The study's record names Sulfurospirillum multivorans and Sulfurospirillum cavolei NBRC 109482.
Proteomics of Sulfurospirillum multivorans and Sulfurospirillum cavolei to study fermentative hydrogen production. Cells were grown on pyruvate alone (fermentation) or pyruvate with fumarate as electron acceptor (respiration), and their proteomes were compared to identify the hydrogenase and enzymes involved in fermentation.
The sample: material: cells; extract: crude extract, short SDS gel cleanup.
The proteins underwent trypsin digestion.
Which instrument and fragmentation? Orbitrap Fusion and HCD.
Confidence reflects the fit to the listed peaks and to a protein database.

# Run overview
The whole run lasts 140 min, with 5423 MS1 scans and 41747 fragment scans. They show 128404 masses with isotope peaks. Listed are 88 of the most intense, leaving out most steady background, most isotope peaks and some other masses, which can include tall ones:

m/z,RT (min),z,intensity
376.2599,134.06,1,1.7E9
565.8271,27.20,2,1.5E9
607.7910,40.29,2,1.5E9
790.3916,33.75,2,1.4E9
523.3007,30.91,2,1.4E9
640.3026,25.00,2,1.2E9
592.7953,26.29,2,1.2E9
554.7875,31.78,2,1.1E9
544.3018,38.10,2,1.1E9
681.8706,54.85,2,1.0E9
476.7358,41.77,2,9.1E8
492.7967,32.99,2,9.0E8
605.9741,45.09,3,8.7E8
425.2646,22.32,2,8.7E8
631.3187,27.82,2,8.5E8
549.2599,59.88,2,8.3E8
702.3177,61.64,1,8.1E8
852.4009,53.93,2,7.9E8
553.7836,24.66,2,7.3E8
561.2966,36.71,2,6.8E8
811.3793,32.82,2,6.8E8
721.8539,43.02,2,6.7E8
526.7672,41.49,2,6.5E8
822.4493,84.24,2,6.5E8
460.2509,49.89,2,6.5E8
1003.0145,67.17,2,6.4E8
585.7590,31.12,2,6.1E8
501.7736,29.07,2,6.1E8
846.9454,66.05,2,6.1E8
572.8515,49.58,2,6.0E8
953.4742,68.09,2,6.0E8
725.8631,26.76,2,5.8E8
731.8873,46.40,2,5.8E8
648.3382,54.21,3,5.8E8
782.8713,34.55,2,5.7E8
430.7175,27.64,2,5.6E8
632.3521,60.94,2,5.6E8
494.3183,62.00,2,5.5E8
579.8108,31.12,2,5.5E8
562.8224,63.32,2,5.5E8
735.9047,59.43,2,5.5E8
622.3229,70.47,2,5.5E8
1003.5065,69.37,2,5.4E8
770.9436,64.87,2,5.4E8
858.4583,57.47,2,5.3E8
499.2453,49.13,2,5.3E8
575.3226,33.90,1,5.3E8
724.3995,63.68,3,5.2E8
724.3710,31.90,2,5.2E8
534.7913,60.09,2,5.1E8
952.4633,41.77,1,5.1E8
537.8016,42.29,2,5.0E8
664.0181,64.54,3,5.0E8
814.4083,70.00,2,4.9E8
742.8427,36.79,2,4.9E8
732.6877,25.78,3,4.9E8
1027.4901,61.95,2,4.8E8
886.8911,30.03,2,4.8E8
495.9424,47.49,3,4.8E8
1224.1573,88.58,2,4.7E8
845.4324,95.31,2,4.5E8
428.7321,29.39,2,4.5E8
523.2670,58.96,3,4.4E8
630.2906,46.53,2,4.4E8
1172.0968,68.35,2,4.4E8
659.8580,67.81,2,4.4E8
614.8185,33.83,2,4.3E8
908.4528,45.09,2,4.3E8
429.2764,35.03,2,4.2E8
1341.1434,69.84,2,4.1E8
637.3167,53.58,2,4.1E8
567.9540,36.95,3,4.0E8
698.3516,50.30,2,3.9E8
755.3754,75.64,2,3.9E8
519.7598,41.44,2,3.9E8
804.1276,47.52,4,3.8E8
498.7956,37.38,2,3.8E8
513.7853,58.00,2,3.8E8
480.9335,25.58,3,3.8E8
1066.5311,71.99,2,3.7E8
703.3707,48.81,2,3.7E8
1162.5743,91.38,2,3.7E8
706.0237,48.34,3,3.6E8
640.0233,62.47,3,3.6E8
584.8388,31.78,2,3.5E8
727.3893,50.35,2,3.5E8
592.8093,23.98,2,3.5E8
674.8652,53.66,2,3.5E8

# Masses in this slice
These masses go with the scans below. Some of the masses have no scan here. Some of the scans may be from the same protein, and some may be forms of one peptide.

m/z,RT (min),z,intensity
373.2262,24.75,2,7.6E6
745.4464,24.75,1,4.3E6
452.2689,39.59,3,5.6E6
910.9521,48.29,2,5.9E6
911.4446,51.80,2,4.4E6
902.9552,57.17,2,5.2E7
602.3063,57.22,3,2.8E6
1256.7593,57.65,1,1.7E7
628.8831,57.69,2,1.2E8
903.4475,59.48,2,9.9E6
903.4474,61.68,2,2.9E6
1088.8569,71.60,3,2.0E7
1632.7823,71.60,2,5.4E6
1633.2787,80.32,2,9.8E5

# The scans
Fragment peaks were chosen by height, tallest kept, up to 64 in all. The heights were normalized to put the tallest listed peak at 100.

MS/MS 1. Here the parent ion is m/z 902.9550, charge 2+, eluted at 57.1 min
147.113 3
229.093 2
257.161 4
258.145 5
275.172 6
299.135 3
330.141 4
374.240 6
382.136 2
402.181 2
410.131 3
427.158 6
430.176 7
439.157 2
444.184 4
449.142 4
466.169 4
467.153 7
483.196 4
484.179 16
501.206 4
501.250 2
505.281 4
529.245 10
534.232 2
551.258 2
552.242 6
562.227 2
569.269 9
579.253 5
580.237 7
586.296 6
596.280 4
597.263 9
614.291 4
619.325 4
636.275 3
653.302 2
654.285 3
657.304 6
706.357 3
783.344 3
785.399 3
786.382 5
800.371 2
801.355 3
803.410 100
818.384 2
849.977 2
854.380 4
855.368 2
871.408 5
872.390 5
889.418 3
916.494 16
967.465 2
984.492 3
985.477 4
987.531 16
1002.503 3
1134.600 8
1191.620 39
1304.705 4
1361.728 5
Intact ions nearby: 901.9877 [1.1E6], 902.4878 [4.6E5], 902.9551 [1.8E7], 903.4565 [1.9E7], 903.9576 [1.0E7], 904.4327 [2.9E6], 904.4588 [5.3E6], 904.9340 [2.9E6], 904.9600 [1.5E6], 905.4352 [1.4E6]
Interpretation: TGGNNGIGFAIPSNMVQK
Reliability: 99%
Protein: Periplasmic serine endoprotease (SMUL_1965, A0AA86ALV4)
Marked peaks:
147.113 3 y1
229.093 2 int NN
257.161 4 y2-H2O
258.145 5 y2-NH3
275.172 6 y2
299.135 3 int PSN
330.141 4 b4
374.240 6 y3
382.136 2 none
402.181 2 none
410.131 3 none
427.158 6 b5-NH3
430.176 7 int PSNM
439.157 2 none
444.184 4 b5
449.142 4 none
466.169 4 none
467.153 7 none
483.196 4 b6-H2O
484.179 16 b6-NH3
501.206 4 b6
501.250 2 none
505.281 4 y4
529.245 10 int PSNMV
534.232 2 none
551.258 2 none
552.242 6 none
562.227 2 none
569.269 9 none
579.253 5 none
580.237 7 none
586.296 6 a7
596.280 4 b7-H2O
597.263 9 b7-NH3
614.291 4 b7
619.325 4 y5
636.275 3 none
653.302 2 b8-H2O
654.285 3 b8-NH3
657.304 6 int PSNMVQ
706.357 3 y6
783.344 3 none
785.399 3 y7-H2O
786.382 5 y7-NH3
800.371 2 b9-H2O
801.355 3 b9-NH3
803.410 100 y7
818.384 2 b9
849.977 2 none
854.380 4 none
855.368 2 none
871.408 5 b10-H2O
872.390 5 b10-NH3
889.418 3 b10
916.494 16 y8
967.465 2 none
984.492 3 b11-H2O
985.477 4 b11-NH3
987.531 16 y9
1002.503 3 b11
1134.600 8 y10
1191.620 39 y11
1304.705 4 y12
1361.728 5 y13

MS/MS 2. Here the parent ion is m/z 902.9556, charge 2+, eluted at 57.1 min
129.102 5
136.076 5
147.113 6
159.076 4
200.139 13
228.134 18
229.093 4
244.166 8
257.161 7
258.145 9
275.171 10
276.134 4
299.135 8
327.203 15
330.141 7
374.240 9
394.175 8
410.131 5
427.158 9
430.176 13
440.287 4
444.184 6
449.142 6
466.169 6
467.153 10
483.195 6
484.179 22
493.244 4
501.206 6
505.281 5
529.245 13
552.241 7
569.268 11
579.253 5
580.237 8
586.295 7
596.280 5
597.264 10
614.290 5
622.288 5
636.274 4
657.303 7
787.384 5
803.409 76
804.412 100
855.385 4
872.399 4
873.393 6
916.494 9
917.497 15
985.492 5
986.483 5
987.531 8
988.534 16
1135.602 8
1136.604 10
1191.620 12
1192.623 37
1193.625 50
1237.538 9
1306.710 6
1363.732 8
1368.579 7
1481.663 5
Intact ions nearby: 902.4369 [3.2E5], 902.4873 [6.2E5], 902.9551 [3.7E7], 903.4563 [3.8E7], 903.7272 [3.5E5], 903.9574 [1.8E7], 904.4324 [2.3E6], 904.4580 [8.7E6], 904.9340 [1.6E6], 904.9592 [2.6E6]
Same precursor as scan 1 and at about the same time. Recurring here: that scan's y1, y2, y3, y4, y7, y8, y9 and y11.
Interpretation: TGGNNGIGFAIPSNMVQK
Reliability: 99%
Protein: Periplasmic serine endoprotease (SMUL_1965, A0AA86ALV4)
Marked peaks:
129.102 5 y1-H2O
136.076 5 none
147.113 6 y1
159.076 4 b2
200.139 13 none
228.134 18 int GIG
229.093 4 int GGN
244.166 8 none
257.161 7 y2-H2O
258.145 9 y2-NH3
275.171 10 y2
276.134 4 int GFA
299.135 8 int PSN
327.203 15 none
330.141 7 b4
374.240 9 y3
394.175 8 none
410.131 5 none
427.158 9 b5-NH3
430.176 13 int PSNM
440.287 4 none
444.184 6 b5
449.142 6 none
466.169 6 none
467.153 10 none
483.195 6 b6-H2O
484.179 22 b6-NH3
493.244 4 none
501.206 6 b6
505.281 5 y4
529.245 13 int PSNMV
552.241 7 none
569.268 11 none
579.253 5 none
580.237 8 none
586.295 7 a7
596.280 5 b7-H2O
597.264 10 b7-NH3
614.290 5 b7
622.288 5 none
636.274 4 none
657.303 7 int PSNMVQ
787.384 5 none
803.409 76 y7
804.412 100 none
855.385 4 none
872.399 4 b10-NH3
873.393 6 none
916.494 9 y8
917.497 15 none
985.492 5 none
986.483 5 none
987.531 8 y9
988.534 16 none
1135.602 8 none
1136.604 10 none
1191.620 12 y11
1192.623 37 none
1193.625 50 none
1237.538 9 none
1306.710 6 none
1363.732 8 none
1368.579 7 none
1481.663 5 none

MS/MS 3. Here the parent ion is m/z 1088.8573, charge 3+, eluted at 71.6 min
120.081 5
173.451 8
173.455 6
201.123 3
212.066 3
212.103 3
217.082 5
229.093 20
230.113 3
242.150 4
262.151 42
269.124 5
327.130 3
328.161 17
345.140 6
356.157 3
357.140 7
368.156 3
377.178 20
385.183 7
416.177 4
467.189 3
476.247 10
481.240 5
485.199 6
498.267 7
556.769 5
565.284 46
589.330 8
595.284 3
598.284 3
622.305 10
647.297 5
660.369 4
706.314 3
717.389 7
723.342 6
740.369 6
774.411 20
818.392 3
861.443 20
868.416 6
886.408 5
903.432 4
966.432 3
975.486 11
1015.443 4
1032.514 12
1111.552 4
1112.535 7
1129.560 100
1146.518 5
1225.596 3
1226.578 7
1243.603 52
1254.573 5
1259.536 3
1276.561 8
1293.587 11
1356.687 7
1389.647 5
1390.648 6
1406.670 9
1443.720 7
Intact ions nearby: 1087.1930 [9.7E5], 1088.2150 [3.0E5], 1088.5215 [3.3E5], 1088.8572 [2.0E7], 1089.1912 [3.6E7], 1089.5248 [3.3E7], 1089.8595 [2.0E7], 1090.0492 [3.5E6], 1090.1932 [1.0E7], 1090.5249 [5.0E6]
Interpretation: NNVGLNQYENFIQTDASINPGNSGGALVDSR
Reliability: 99%
Protein: Periplasmic serine endoprotease (SMUL_1965, A0AA86ALV4)
Marked peaks:
120.081 5 imm. F
173.451 8 none
173.455 6 none
201.123 3 int SI
212.066 3 b2-NH3
212.103 3 int NP
217.082 5 int TD
229.093 20 b2
230.113 3 y4-NH3++
242.150 4 int IQ
262.151 42 y2
269.124 5 int NPG
327.130 3 int QTD-H2O
328.161 17 b3
345.140 6 int QTD
356.157 3 int PGNS
357.140 7 none
368.156 3 b4-NH3
377.178 20 y3
385.183 7 b4
416.177 4 int QTDA
467.189 3 none
476.247 10 y4
481.240 5 b5-NH3
485.199 6 none
498.267 7 b5
556.769 5 y12-NH3++
565.284 46 y12++
589.330 8 y5
595.284 3 b6-NH3
598.284 3 none
622.305 10 y13++
647.297 5 none
660.369 4 y6
706.314 3 none
717.389 7 y7
723.342 6 b7-NH3
740.369 6 b7
774.411 20 y8
818.392 3 none
861.443 20 y9
868.416 6 none
886.408 5 b8-NH3
903.432 4 b8
966.432 3 none
975.486 11 y10
1015.443 4 b9-NH3
1032.514 12 y11
1111.552 4 y12-H2O
1112.535 7 y12-NH3
1129.560 100 y12
1146.518 5 b10
1225.596 3 y13-H2O
1226.578 7 y13-NH3
1243.603 52 y13
1254.573 5 none
1259.536 3 none
1276.561 8 b11-NH3
1293.587 11 b11
1356.687 7 y14
1389.647 5 b12-NH3
1390.648 6 b12-NH3 isotope
1406.670 9 b12
1443.720 7 y15

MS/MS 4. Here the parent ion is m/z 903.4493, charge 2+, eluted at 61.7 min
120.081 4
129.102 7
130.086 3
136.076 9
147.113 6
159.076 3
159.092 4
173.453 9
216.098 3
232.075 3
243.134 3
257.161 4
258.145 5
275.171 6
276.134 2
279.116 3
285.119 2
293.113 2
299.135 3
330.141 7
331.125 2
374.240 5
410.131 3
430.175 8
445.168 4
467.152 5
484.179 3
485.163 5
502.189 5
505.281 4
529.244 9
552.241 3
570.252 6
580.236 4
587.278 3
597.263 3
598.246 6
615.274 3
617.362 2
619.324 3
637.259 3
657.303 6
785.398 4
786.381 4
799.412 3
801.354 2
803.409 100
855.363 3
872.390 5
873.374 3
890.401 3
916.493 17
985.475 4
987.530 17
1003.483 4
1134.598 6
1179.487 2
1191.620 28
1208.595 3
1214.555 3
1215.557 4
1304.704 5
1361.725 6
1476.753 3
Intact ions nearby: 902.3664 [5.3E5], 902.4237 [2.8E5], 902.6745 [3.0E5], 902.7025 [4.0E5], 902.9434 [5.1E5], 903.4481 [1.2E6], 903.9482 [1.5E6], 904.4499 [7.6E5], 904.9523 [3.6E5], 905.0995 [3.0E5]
Relative to scan 2, the neutral mass is about 0.99 Da heavier. Recurring here: that scan's y1, y2, y3, y4, y7, y8, y9 and y11. Shifted by that mass: that scan's b5 to 445.168, b6 to 502.189, b7 to 615.274.
Interpretation: TGGNN[+0.9840]GIGFAIPSNMVQK
Reliability: 95%
Protein: Periplasmic serine endoprotease (SMUL_1965, A0AA86ALV4)
Marked peaks:
120.081 4 imm. F
129.102 7 y1-H2O
130.086 3 y1-NH3
136.076 9 none
147.113 6 y1
159.076 3 b2
159.092 4 none
173.453 9 none
216.098 3 b3
232.075 3 none
243.134 3 none
257.161 4 y2-H2O
258.145 5 y2-NH3
275.171 6 y2
276.134 2 int GFA
279.116 3 none
285.119 2 none
293.113 2 none
299.135 3 int PSN
330.141 7 b4
331.125 2 none
374.240 5 y3
410.131 3 none
430.175 8 int PSNM
445.168 4 b5
467.152 5 none
484.179 3 b6-H2O
485.163 5 b6-NH3
502.189 5 b6
505.281 4 y4
529.244 9 int PSNMV
552.241 3 none
570.252 6 none
580.236 4 none
587.278 3 a7
597.263 3 b7-H2O
598.246 6 b7-NH3
615.274 3 b7
617.362 2 none
619.324 3 y5
637.259 3 none
657.303 6 int PSNMVQ
785.398 4 y7-H2O
786.381 4 y7-NH3
799.412 3 none
801.354 2 b9-H2O
803.409 100 y7
855.363 3 none
872.390 5 b10-H2O
873.374 3 b10-NH3
890.401 3 b10
916.493 17 y8
985.475 4 b11-H2O
987.530 17 y9
1003.483 4 b11
1134.598 6 y10
1179.487 2 none
1191.620 28 y11
1208.595 3 none
1214.555 3 none
1215.557 4 none
1304.704 5 y12
1361.725 6 y13
1476.753 3 y14

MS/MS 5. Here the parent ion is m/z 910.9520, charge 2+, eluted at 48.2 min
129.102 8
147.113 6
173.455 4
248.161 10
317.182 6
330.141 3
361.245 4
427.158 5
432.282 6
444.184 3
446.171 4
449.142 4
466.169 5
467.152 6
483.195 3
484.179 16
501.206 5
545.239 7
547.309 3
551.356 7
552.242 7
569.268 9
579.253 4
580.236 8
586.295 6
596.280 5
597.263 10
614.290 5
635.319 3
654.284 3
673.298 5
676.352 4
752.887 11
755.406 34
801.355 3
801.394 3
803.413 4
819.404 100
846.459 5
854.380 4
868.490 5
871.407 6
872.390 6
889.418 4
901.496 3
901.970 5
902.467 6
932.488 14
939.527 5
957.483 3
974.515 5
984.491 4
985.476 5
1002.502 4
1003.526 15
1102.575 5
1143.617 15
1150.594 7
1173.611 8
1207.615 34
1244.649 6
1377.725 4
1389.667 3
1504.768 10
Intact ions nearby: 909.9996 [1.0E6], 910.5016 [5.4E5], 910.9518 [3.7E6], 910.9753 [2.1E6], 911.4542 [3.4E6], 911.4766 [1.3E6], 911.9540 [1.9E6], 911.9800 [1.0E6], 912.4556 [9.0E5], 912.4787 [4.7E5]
Against scan 2, this peptide measures about 15.99 Da heavier. The peaks in common include that scan's b4, b5, b6, b7 and y1. Shifted by that mass: that scan's y7 to 819.404, y8 to 932.488, y9 to 1003.526, y11 to 1207.615.
Interpretation: TGGNNGIGFAIPSNM[+15.9949]VQK
Reliability: 99%
Protein: Periplasmic serine endoprotease (SMUL_1965, A0AA86ALV4)
Marked peaks:
129.102 8 y1-H2O
147.113 6 y1
173.455 4 none
248.161 10 none
317.182 6 none
330.141 3 b4
361.245 4 none
427.158 5 b5-NH3
432.282 6 none
444.184 3 b5
446.171 4 int PSNM[+15.9949]
449.142 4 none
466.169 5 none
467.152 6 none
483.195 3 b6-H2O
484.179 16 b6-NH3
501.206 5 b6
545.239 7 int PSNM[+15.9949]V
547.309 3 none
551.356 7 none
552.242 7 none
569.268 9 none
579.253 4 none
580.236 8 none
586.295 6 a7
596.280 5 b7-H2O
597.263 10 b7-NH3
614.290 5 b7
635.319 3 y5
654.284 3 b8-NH3
673.298 5 int PSNM[+15.9949]VQ
676.352 4 none
752.887 11 none
755.406 34 y7-CH4SO
801.355 3 b9-NH3
801.394 3 y7-H2O
803.413 4 y15++
819.404 100 y7
846.459 5 none
854.380 4 none
868.490 5 y8-CH4SO
871.407 6 b10-H2O
872.390 6 b10-NH3
889.418 4 b10
901.496 3 none
901.970 5 none
902.467 6 none
932.488 14 y8
939.527 5 y9-CH4SO
957.483 3 none
974.515 5 none
984.491 4 b11-H2O
985.476 5 b11-NH3
1002.502 4 b11
1003.526 15 y9
1102.575 5 none
1143.617 15 y11-CH4SO
1150.594 7 y10
1173.611 8 none
1207.615 34 y11
1244.649 6 none
1377.725 4 y13
1389.667 3 none
1504.768 10 none
Likely co-fragmented peptide: KSTPYAAQQAVEDALTK, 2+, precursor 910.97. Ions: y2 248.161 | b3 317.182 | y3 361.245 | y4 432.282 | y5 547.309 | y6 676.352 | y8 846.459 | y9 974.515 | y10 1102.575 | y11 1173.611 | y12 1244.649 | b13 1389.667 | y14 1504.768

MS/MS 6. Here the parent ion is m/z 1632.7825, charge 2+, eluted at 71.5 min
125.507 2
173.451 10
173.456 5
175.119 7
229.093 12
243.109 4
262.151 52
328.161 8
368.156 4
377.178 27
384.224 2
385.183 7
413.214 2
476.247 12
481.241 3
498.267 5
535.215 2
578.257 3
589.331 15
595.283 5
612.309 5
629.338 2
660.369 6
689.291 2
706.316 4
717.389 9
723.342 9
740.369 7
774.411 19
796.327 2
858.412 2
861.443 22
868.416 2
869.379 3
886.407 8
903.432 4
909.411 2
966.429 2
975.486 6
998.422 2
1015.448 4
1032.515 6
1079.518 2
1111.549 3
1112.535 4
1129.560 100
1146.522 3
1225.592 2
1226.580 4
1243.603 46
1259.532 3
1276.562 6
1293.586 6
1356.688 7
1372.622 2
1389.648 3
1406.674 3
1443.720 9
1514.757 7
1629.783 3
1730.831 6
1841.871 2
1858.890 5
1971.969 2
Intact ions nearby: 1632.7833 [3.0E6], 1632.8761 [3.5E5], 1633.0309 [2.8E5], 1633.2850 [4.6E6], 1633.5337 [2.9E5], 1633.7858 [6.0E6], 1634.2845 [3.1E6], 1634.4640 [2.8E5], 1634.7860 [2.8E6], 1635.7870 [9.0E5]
The same neutral mass as scan 3, in a different charge state and at about the same time. The peaks in common include that scan's y8, y9, y10, y11, y12, y13, y14 and y15.
Interpretation: NNVGLNQYENFIQTDASINPGNSGGALVDSR
Reliability: 99%
Protein: Periplasmic serine endoprotease (SMUL_1965, A0AA86ALV4)
Marked peaks:
125.507 2 none
173.451 10 none
173.456 5 none
175.119 7 y1
229.093 12 b2
243.109 4 int NQ
262.151 52 y2
328.161 8 b3
368.156 4 b4-NH3
377.178 27 y3
384.224 2 int NVGL
385.183 7 b4
413.214 2 int GLNQ
476.247 12 y4
481.241 3 b5-NH3
498.267 5 b5
535.215 2 int NQYE
578.257 3 none
589.331 15 y5
595.283 5 b6-NH3
612.309 5 b6
629.338 2 none
660.369 6 y6
689.291 2 none
706.316 4 none
717.389 9 y7
723.342 9 b7-NH3
740.369 7 b7
774.411 19 y8
796.327 2 none
858.412 2 none
861.443 22 y9
868.416 2 none
869.379 3 none
886.407 8 b8-NH3
903.432 4 b8
909.411 2 none
966.429 2 none
975.486 6 y10
998.422 2 none
1015.448 4 b9-NH3
1032.515 6 y11
1079.518 2 none
1111.549 3 y12-H2O
1112.535 4 y12-NH3
1129.560 100 y12
1146.522 3 b10
1225.592 2 y13-H2O
1226.580 4 y13-NH3
1243.603 46 y13
1259.532 3 none
1276.562 6 b11-NH3
1293.586 6 b11
1356.688 7 y14
1372.622 2 none
1389.648 3 b12-NH3
1406.674 3 b12
1443.720 9 y15
1514.757 7 y16
1629.783 3 y17
1730.831 6 y18
1841.871 2 y19-NH3
1858.890 5 y19
1971.969 2 y20

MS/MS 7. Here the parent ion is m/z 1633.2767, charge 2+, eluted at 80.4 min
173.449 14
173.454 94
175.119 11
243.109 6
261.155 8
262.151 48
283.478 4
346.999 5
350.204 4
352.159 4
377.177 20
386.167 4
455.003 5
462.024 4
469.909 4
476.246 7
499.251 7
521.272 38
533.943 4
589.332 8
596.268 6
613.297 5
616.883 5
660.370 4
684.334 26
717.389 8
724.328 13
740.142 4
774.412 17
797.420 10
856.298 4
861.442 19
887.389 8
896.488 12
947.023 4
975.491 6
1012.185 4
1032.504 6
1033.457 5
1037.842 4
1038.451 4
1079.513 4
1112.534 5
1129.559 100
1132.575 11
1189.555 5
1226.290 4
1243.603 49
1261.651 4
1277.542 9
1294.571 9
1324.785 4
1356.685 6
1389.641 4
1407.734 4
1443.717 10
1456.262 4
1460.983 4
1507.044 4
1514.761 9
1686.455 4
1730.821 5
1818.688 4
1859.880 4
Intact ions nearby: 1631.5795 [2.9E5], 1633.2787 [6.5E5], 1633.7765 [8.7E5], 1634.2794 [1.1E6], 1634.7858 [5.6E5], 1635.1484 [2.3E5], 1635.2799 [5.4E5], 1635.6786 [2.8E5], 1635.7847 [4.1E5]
Relative to scan 6, this peptide measures about 0.99 Da heavier. Shared peaks include that scan's y10, y11, y12, y13, y14, y15, y16 and y18. Shifted by that mass: scan 6's b4 to 386.167, b5 to 499.251, b6 to 613.297, b11 to 1294.571.
Interpretation: NN[+0.9840]VGLNQYENFIQTDASINPGNSGGALVDSR
Reliability: 65%
Also possible: N[+0.9840]NVGLNQYENFIQTDASINPGNSGGALVDSR, probability 35%
Protein: Periplasmic serine endoprotease (SMUL_1965, A0AA86ALV4)
Marked peaks (best match):
173.449 14 none
173.454 94 none
175.119 11 y1
243.109 6 int NQ
261.155 8 none
262.151 48 y2
283.478 4 none
346.999 5 none
350.204 4 none
352.159 4 none
377.177 20 y3
386.167 4 b4
455.003 5 none
462.024 4 none
469.909 4 none
476.246 7 y4
499.251 7 b5
521.272 38 none
533.943 4 none
589.332 8 y5
596.268 6 b6-NH3
613.297 5 b6
616.883 5 none
660.370 4 y6
684.334 26 none
717.389 8 y7
724.328 13 b7-NH3
740.142 4 none
774.412 17 y8
797.420 10 none
856.298 4 none
861.442 19 y9
887.389 8 b8-NH3
896.488 12 none
947.023 4 none
975.491 6 y10
1012.185 4 none
1032.504 6 y11
1033.457 5 b9
1037.842 4 none
1038.451 4 none
1079.513 4 none
1112.534 5 y12-NH3
1129.559 100 y12
1132.575 11 none
1189.555 5 none
1226.290 4 none
1243.603 49 y13
1261.651 4 none
1277.542 9 b11-NH3
1294.571 9 b11
1324.785 4 none
1356.685 6 y14
1389.641 4 b12-H2O
1407.734 4 none
1443.717 10 y15
1456.262 4 none
1460.983 4 none
1507.044 4 none
1514.761 9 y16
1686.455 4 none
1730.821 5 y18
1818.688 4 none
1859.880 4 none

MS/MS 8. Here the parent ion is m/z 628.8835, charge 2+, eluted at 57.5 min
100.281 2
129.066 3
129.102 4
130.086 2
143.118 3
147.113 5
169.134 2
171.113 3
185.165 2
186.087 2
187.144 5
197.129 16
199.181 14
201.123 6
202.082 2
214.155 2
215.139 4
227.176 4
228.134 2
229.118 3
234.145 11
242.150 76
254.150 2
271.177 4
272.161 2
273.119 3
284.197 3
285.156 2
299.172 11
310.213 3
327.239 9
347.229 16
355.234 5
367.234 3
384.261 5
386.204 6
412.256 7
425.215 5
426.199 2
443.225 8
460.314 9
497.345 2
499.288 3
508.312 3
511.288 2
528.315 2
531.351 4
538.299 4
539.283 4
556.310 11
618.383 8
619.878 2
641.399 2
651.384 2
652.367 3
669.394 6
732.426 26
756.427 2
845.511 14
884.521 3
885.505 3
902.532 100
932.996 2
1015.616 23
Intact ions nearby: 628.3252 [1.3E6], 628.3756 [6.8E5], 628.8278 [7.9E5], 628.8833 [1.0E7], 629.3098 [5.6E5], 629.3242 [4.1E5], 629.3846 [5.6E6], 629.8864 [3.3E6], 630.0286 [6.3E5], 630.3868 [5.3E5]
Interpretation: GALIGINSAILSK
Reliability: 99%
Protein: Periplasmic serine endoprotease (SMUL_1965, A0AA86ALV4)
Marked peaks:
100.281 2 none
129.066 3 b2
129.102 4 y1-H2O
130.086 2 y1-NH3
143.118 3 int IG-CO
147.113 5 y1
169.134 2 none
171.113 3 int IG
185.165 2 none
186.087 2 none
187.144 5 none
197.129 16 none
199.181 14 int LI-CO
201.123 6 int LS
202.082 2 int NS
214.155 2 a3
215.139 4 none
227.176 4 int LI
228.134 2 int IN
229.118 3 none
234.145 11 y2
242.150 76 b3
254.150 2 int SAI-H2O
271.177 4 none
272.161 2 int SAI
273.119 3 int NSA
284.197 3 int LIG
285.156 2 int GIN
299.172 11 none
310.213 3 none
327.239 9 a4
347.229 16 y3
355.234 5 b4
367.234 3 none
384.261 5 a5
386.204 6 int INSA
412.256 7 b5
425.215 5 none
426.199 2 none
443.225 8 none
460.314 9 y4
497.345 2 none
499.288 3 none
508.312 3 y10++
511.288 2 none
528.315 2 none
531.351 4 y5
538.299 4 none
539.283 4 none
556.310 11 none
618.383 8 y6
619.878 2 parent-H2O++
641.399 2 none
651.384 2 none
652.367 3 none
669.394 6 none
732.426 26 y7
756.427 2 none
845.511 14 y8
884.521 3 y9-H2O
885.505 3 y9-NH3
902.532 100 y9
932.996 2 none
1015.616 23 y10

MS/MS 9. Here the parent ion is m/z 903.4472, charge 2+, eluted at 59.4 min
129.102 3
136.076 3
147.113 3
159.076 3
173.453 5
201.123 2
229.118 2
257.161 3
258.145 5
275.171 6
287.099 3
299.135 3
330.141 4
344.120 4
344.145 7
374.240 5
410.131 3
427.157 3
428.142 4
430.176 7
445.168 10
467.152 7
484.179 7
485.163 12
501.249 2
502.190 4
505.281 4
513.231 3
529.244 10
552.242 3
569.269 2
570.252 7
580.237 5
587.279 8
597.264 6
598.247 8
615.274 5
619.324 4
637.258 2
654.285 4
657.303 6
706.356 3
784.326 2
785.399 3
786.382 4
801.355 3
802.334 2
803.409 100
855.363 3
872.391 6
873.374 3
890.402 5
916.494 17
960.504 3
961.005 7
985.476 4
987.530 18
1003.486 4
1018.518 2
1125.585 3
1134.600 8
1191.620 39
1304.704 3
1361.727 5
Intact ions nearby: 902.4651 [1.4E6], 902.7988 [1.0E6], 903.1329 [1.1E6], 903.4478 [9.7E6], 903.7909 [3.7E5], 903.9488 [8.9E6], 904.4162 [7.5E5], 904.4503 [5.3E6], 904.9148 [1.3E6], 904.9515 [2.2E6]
The same precursor as scan 4, but 2 min earlier. Recurring here: that scan's y5, y7, y8, y9, y10, y11, y12 and y13.
Interpretation: TGGNN[+0.9840]GIGFAIPSNMVQK
Reliability: 95%
Protein: Periplasmic serine endoprotease (SMUL_1965, A0AA86ALV4)
Marked peaks:
129.102 3 y1-H2O
136.076 3 none
147.113 3 y1
159.076 3 b2
173.453 5 none
201.123 2 none
229.118 2 none
257.161 3 y2-H2O
258.145 5 y2-NH3
275.171 6 y2
287.099 3 int GNN[+0.9840]
299.135 3 int PSN
330.141 4 b4
344.120 4 int GGNN[+0.9840]
344.145 7 none
374.240 5 y3
410.131 3 none
427.157 3 b5-H2O
428.142 4 b5-NH3
430.176 7 int PSNM
445.168 10 b5
467.152 7 none
484.179 7 b6-H2O
485.163 12 b6-NH3
501.249 2 none
502.190 4 b6
505.281 4 y4
513.231 3 none
529.244 10 int PSNMV
552.242 3 none
569.269 2 none
570.252 7 none
580.237 5 none
587.279 8 a7
597.264 6 b7-H2O
598.247 8 b7-NH3
615.274 5 b7
619.324 4 y5
637.258 2 none
654.285 4 b8-H2O
657.303 6 int PSNMVQ
706.356 3 y6
784.326 2 none
785.399 3 y7-H2O
786.382 4 y7-NH3
801.355 3 b9-H2O
802.334 2 b9-NH3
803.409 100 y7
855.363 3 none
872.391 6 b10-H2O
873.374 3 b10-NH3
890.402 5 b10
916.494 17 y8
960.504 3 none
961.005 7 none
985.476 4 b11-H2O
987.530 18 y9
1003.486 4 b11
1018.518 2 none
1125.585 3 none
1134.600 8 y10
1191.620 39 y11
1304.704 3 y12
1361.727 5 y13

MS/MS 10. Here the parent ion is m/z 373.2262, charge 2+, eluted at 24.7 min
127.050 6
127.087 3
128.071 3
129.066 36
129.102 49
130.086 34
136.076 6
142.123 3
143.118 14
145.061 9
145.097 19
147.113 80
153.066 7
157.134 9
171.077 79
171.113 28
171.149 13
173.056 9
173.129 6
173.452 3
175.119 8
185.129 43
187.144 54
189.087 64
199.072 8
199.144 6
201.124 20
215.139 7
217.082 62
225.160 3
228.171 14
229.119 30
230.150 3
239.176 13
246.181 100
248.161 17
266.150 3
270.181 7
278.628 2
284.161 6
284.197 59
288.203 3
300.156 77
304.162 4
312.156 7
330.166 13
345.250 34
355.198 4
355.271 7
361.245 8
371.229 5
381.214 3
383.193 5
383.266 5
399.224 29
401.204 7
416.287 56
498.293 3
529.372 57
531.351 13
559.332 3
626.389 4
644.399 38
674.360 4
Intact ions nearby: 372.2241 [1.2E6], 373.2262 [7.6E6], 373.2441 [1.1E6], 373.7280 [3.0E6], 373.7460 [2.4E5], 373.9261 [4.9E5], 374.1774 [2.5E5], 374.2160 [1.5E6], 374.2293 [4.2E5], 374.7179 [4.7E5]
Interpretation: TDLAVVK
Reliability: 99%
Protein: Periplasmic serine endoprotease (SMUL_1965, A0AA86ALV4)
Marked peaks:
127.050 6 none
127.087 3 none
128.071 3 none
129.066 36 none
129.102 49 y1-H2O
130.086 34 y1-NH3
136.076 6 none
142.123 3 none
143.118 14 int AV-CO
145.061 9 none
145.097 19 none
147.113 80 y1
153.066 7 none
157.134 9 int LA-CO
171.077 79 none
171.113 28 int AV
171.149 13 int VV-CO
173.056 9 none
173.129 6 none
173.452 3 none
175.119 8 none
185.129 43 int LA
187.144 54 none
189.087 64 a2
199.072 8 b2-H2O
199.144 6 int VV
201.124 20 int DL-CO
215.139 7 none
217.082 62 b2
225.160 3 none
228.171 14 y2-H2O
229.119 30 int DL
230.150 3 none
239.176 13 none
246.181 100 y2
248.161 17 none
266.150 3 none
270.181 7 int AVV
278.628 2 none
284.161 6 none
284.197 59 int LAV
288.203 3 none
300.156 77 int DLA
304.162 4 none
312.156 7 b3-H2O
330.166 13 b3
345.250 34 y3
355.198 4 none
355.271 7 none
361.245 8 none
371.229 5 none
381.214 3 none
383.193 5 b4-H2O
383.266 5 int LAVV
399.224 29 int DLAV
401.204 7 b4
416.287 56 y4
498.293 3 none
529.372 57 y5
531.351 13 none
559.332 3 none
626.389 4 y6-H2O
644.399 38 y6
674.360 4 none

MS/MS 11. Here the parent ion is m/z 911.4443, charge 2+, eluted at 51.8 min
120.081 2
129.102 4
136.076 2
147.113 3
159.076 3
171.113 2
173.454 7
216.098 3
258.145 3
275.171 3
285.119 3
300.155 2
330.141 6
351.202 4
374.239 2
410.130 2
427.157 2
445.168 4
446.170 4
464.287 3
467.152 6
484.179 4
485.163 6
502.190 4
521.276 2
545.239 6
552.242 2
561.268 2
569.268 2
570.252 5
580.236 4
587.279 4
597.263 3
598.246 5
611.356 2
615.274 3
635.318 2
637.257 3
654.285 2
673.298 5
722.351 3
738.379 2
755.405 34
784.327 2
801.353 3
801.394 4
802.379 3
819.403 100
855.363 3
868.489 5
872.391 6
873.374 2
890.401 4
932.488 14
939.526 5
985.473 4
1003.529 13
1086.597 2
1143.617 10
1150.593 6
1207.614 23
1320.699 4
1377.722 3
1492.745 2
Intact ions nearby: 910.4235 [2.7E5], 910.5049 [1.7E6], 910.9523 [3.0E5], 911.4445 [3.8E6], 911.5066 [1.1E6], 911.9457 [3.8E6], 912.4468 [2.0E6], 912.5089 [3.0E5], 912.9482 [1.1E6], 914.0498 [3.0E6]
Against scan 5, this peptide measures about 0.98 Da heavier. Recurring here: scan 5's y1, y5, y7, y8, y9, y10, y11 and y13. Shifted by that mass: that scan's b5 to 445.168, b6 to 502.190, b7 to 615.274, b10 to 890.401.
Interpretation: TGGNN[+0.9840]GIGFAIPSNM[+15.9949]VQK
Reliability: 99%
Protein: Periplasmic serine endoprotease (SMUL_1965, A0AA86ALV4)
Marked peaks:
120.081 2 imm. F
129.102 4 y1-H2O
136.076 2 none
147.113 3 y1
159.076 3 b2
171.113 2 int GI
173.454 7 none
216.098 3 b3
258.145 3 y2-NH3
275.171 3 y2
285.119 3 none
300.155 2 none
330.141 6 b4
351.202 4 none
374.239 2 y3
410.130 2 none
427.157 2 b5-H2O
445.168 4 b5
446.170 4 int PSNM[+15.9949]
464.287 3 none
467.152 6 none
484.179 4 b6-H2O
485.163 6 b6-NH3
502.190 4 b6
521.276 2 y4
545.239 6 int PSNM[+15.9949]V
552.242 2 none
561.268 2 none
569.268 2 none
570.252 5 none
580.236 4 none
587.279 4 a7
597.263 3 b7-H2O
598.246 5 b7-NH3
611.356 2 none
615.274 3 b7
635.318 2 y5
637.257 3 none
654.285 2 b8-H2O
673.298 5 int PSNM[+15.9949]VQ
722.351 3 y6
738.379 2 none
755.405 34 y7-CH4SO
784.327 2 none
801.353 3 b9-H2O
801.394 4 y7-H2O
802.379 3 y7-NH3
819.403 100 y7
855.363 3 none
868.489 5 y8-CH4SO
872.391 6 b10-H2O
873.374 2 b10-NH3
890.401 4 b10
932.488 14 y8
939.526 5 y9-CH4SO
985.473 4 b11-H2O
1003.529 13 y9
1086.597 2 y10-CH4SO
1143.617 10 y11-CH4SO
1150.593 6 y10
1207.614 23 y11
1320.699 4 y12
1377.722 3 y13
1492.745 2 y14

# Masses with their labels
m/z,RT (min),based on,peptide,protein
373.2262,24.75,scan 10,TDLAVVK,Periplasmic serine endoprotease (A0AA86ALV4)
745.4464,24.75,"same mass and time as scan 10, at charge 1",TDLAVVK,Periplasmic serine endoprotease (A0AA86ALV4)
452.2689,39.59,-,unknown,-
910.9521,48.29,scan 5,TGGNNGIGFAIPSNM[+15.9949]VQK,Periplasmic serine endoprotease (A0AA86ALV4)
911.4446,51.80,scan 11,TGGNN[+0.9840]GIGFAIPSNM[+15.9949]VQK,Periplasmic serine endoprotease (A0AA86ALV4)
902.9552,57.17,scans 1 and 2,TGGNNGIGFAIPSNMVQK,Periplasmic serine endoprotease (A0AA86ALV4)
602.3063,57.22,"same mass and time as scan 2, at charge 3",TGGNNGIGFAIPSNMVQK,Periplasmic serine endoprotease (A0AA86ALV4)
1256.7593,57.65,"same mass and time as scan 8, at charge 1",GALIGINSAILSK,Periplasmic serine endoprotease (A0AA86ALV4)
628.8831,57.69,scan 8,GALIGINSAILSK,Periplasmic serine endoprotease (A0AA86ALV4)
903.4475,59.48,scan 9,TGGNN[+0.9840]GIGFAIPSNMVQK,Periplasmic serine endoprotease (A0AA86ALV4)
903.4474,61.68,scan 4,TGGNN[+0.9840]GIGFAIPSNMVQK,Periplasmic serine endoprotease (A0AA86ALV4)
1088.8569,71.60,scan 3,NNVGLNQYENFIQTDASINPGNSGGALVDSR,Periplasmic serine endoprotease (A0AA86ALV4)
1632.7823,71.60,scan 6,NNVGLNQYENFIQTDASINPGNSGGALVDSR,Periplasmic serine endoprotease (A0AA86ALV4)
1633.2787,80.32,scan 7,NN[+0.9840]VGLNQYENFIQTDASINPGNSGGALVDSR (site uncertain),Periplasmic serine endoprotease (A0AA86ALV4)

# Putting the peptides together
- Scans 1, 2, 3, 4, 5, 6, 7, 8, 9, 10 and 11: 4 peptides of Periplasmic serine endoprotease (SMUL_1965, A0AA86ALV4). These scans cover residues 146-152 and 199-260 of its 473 residues.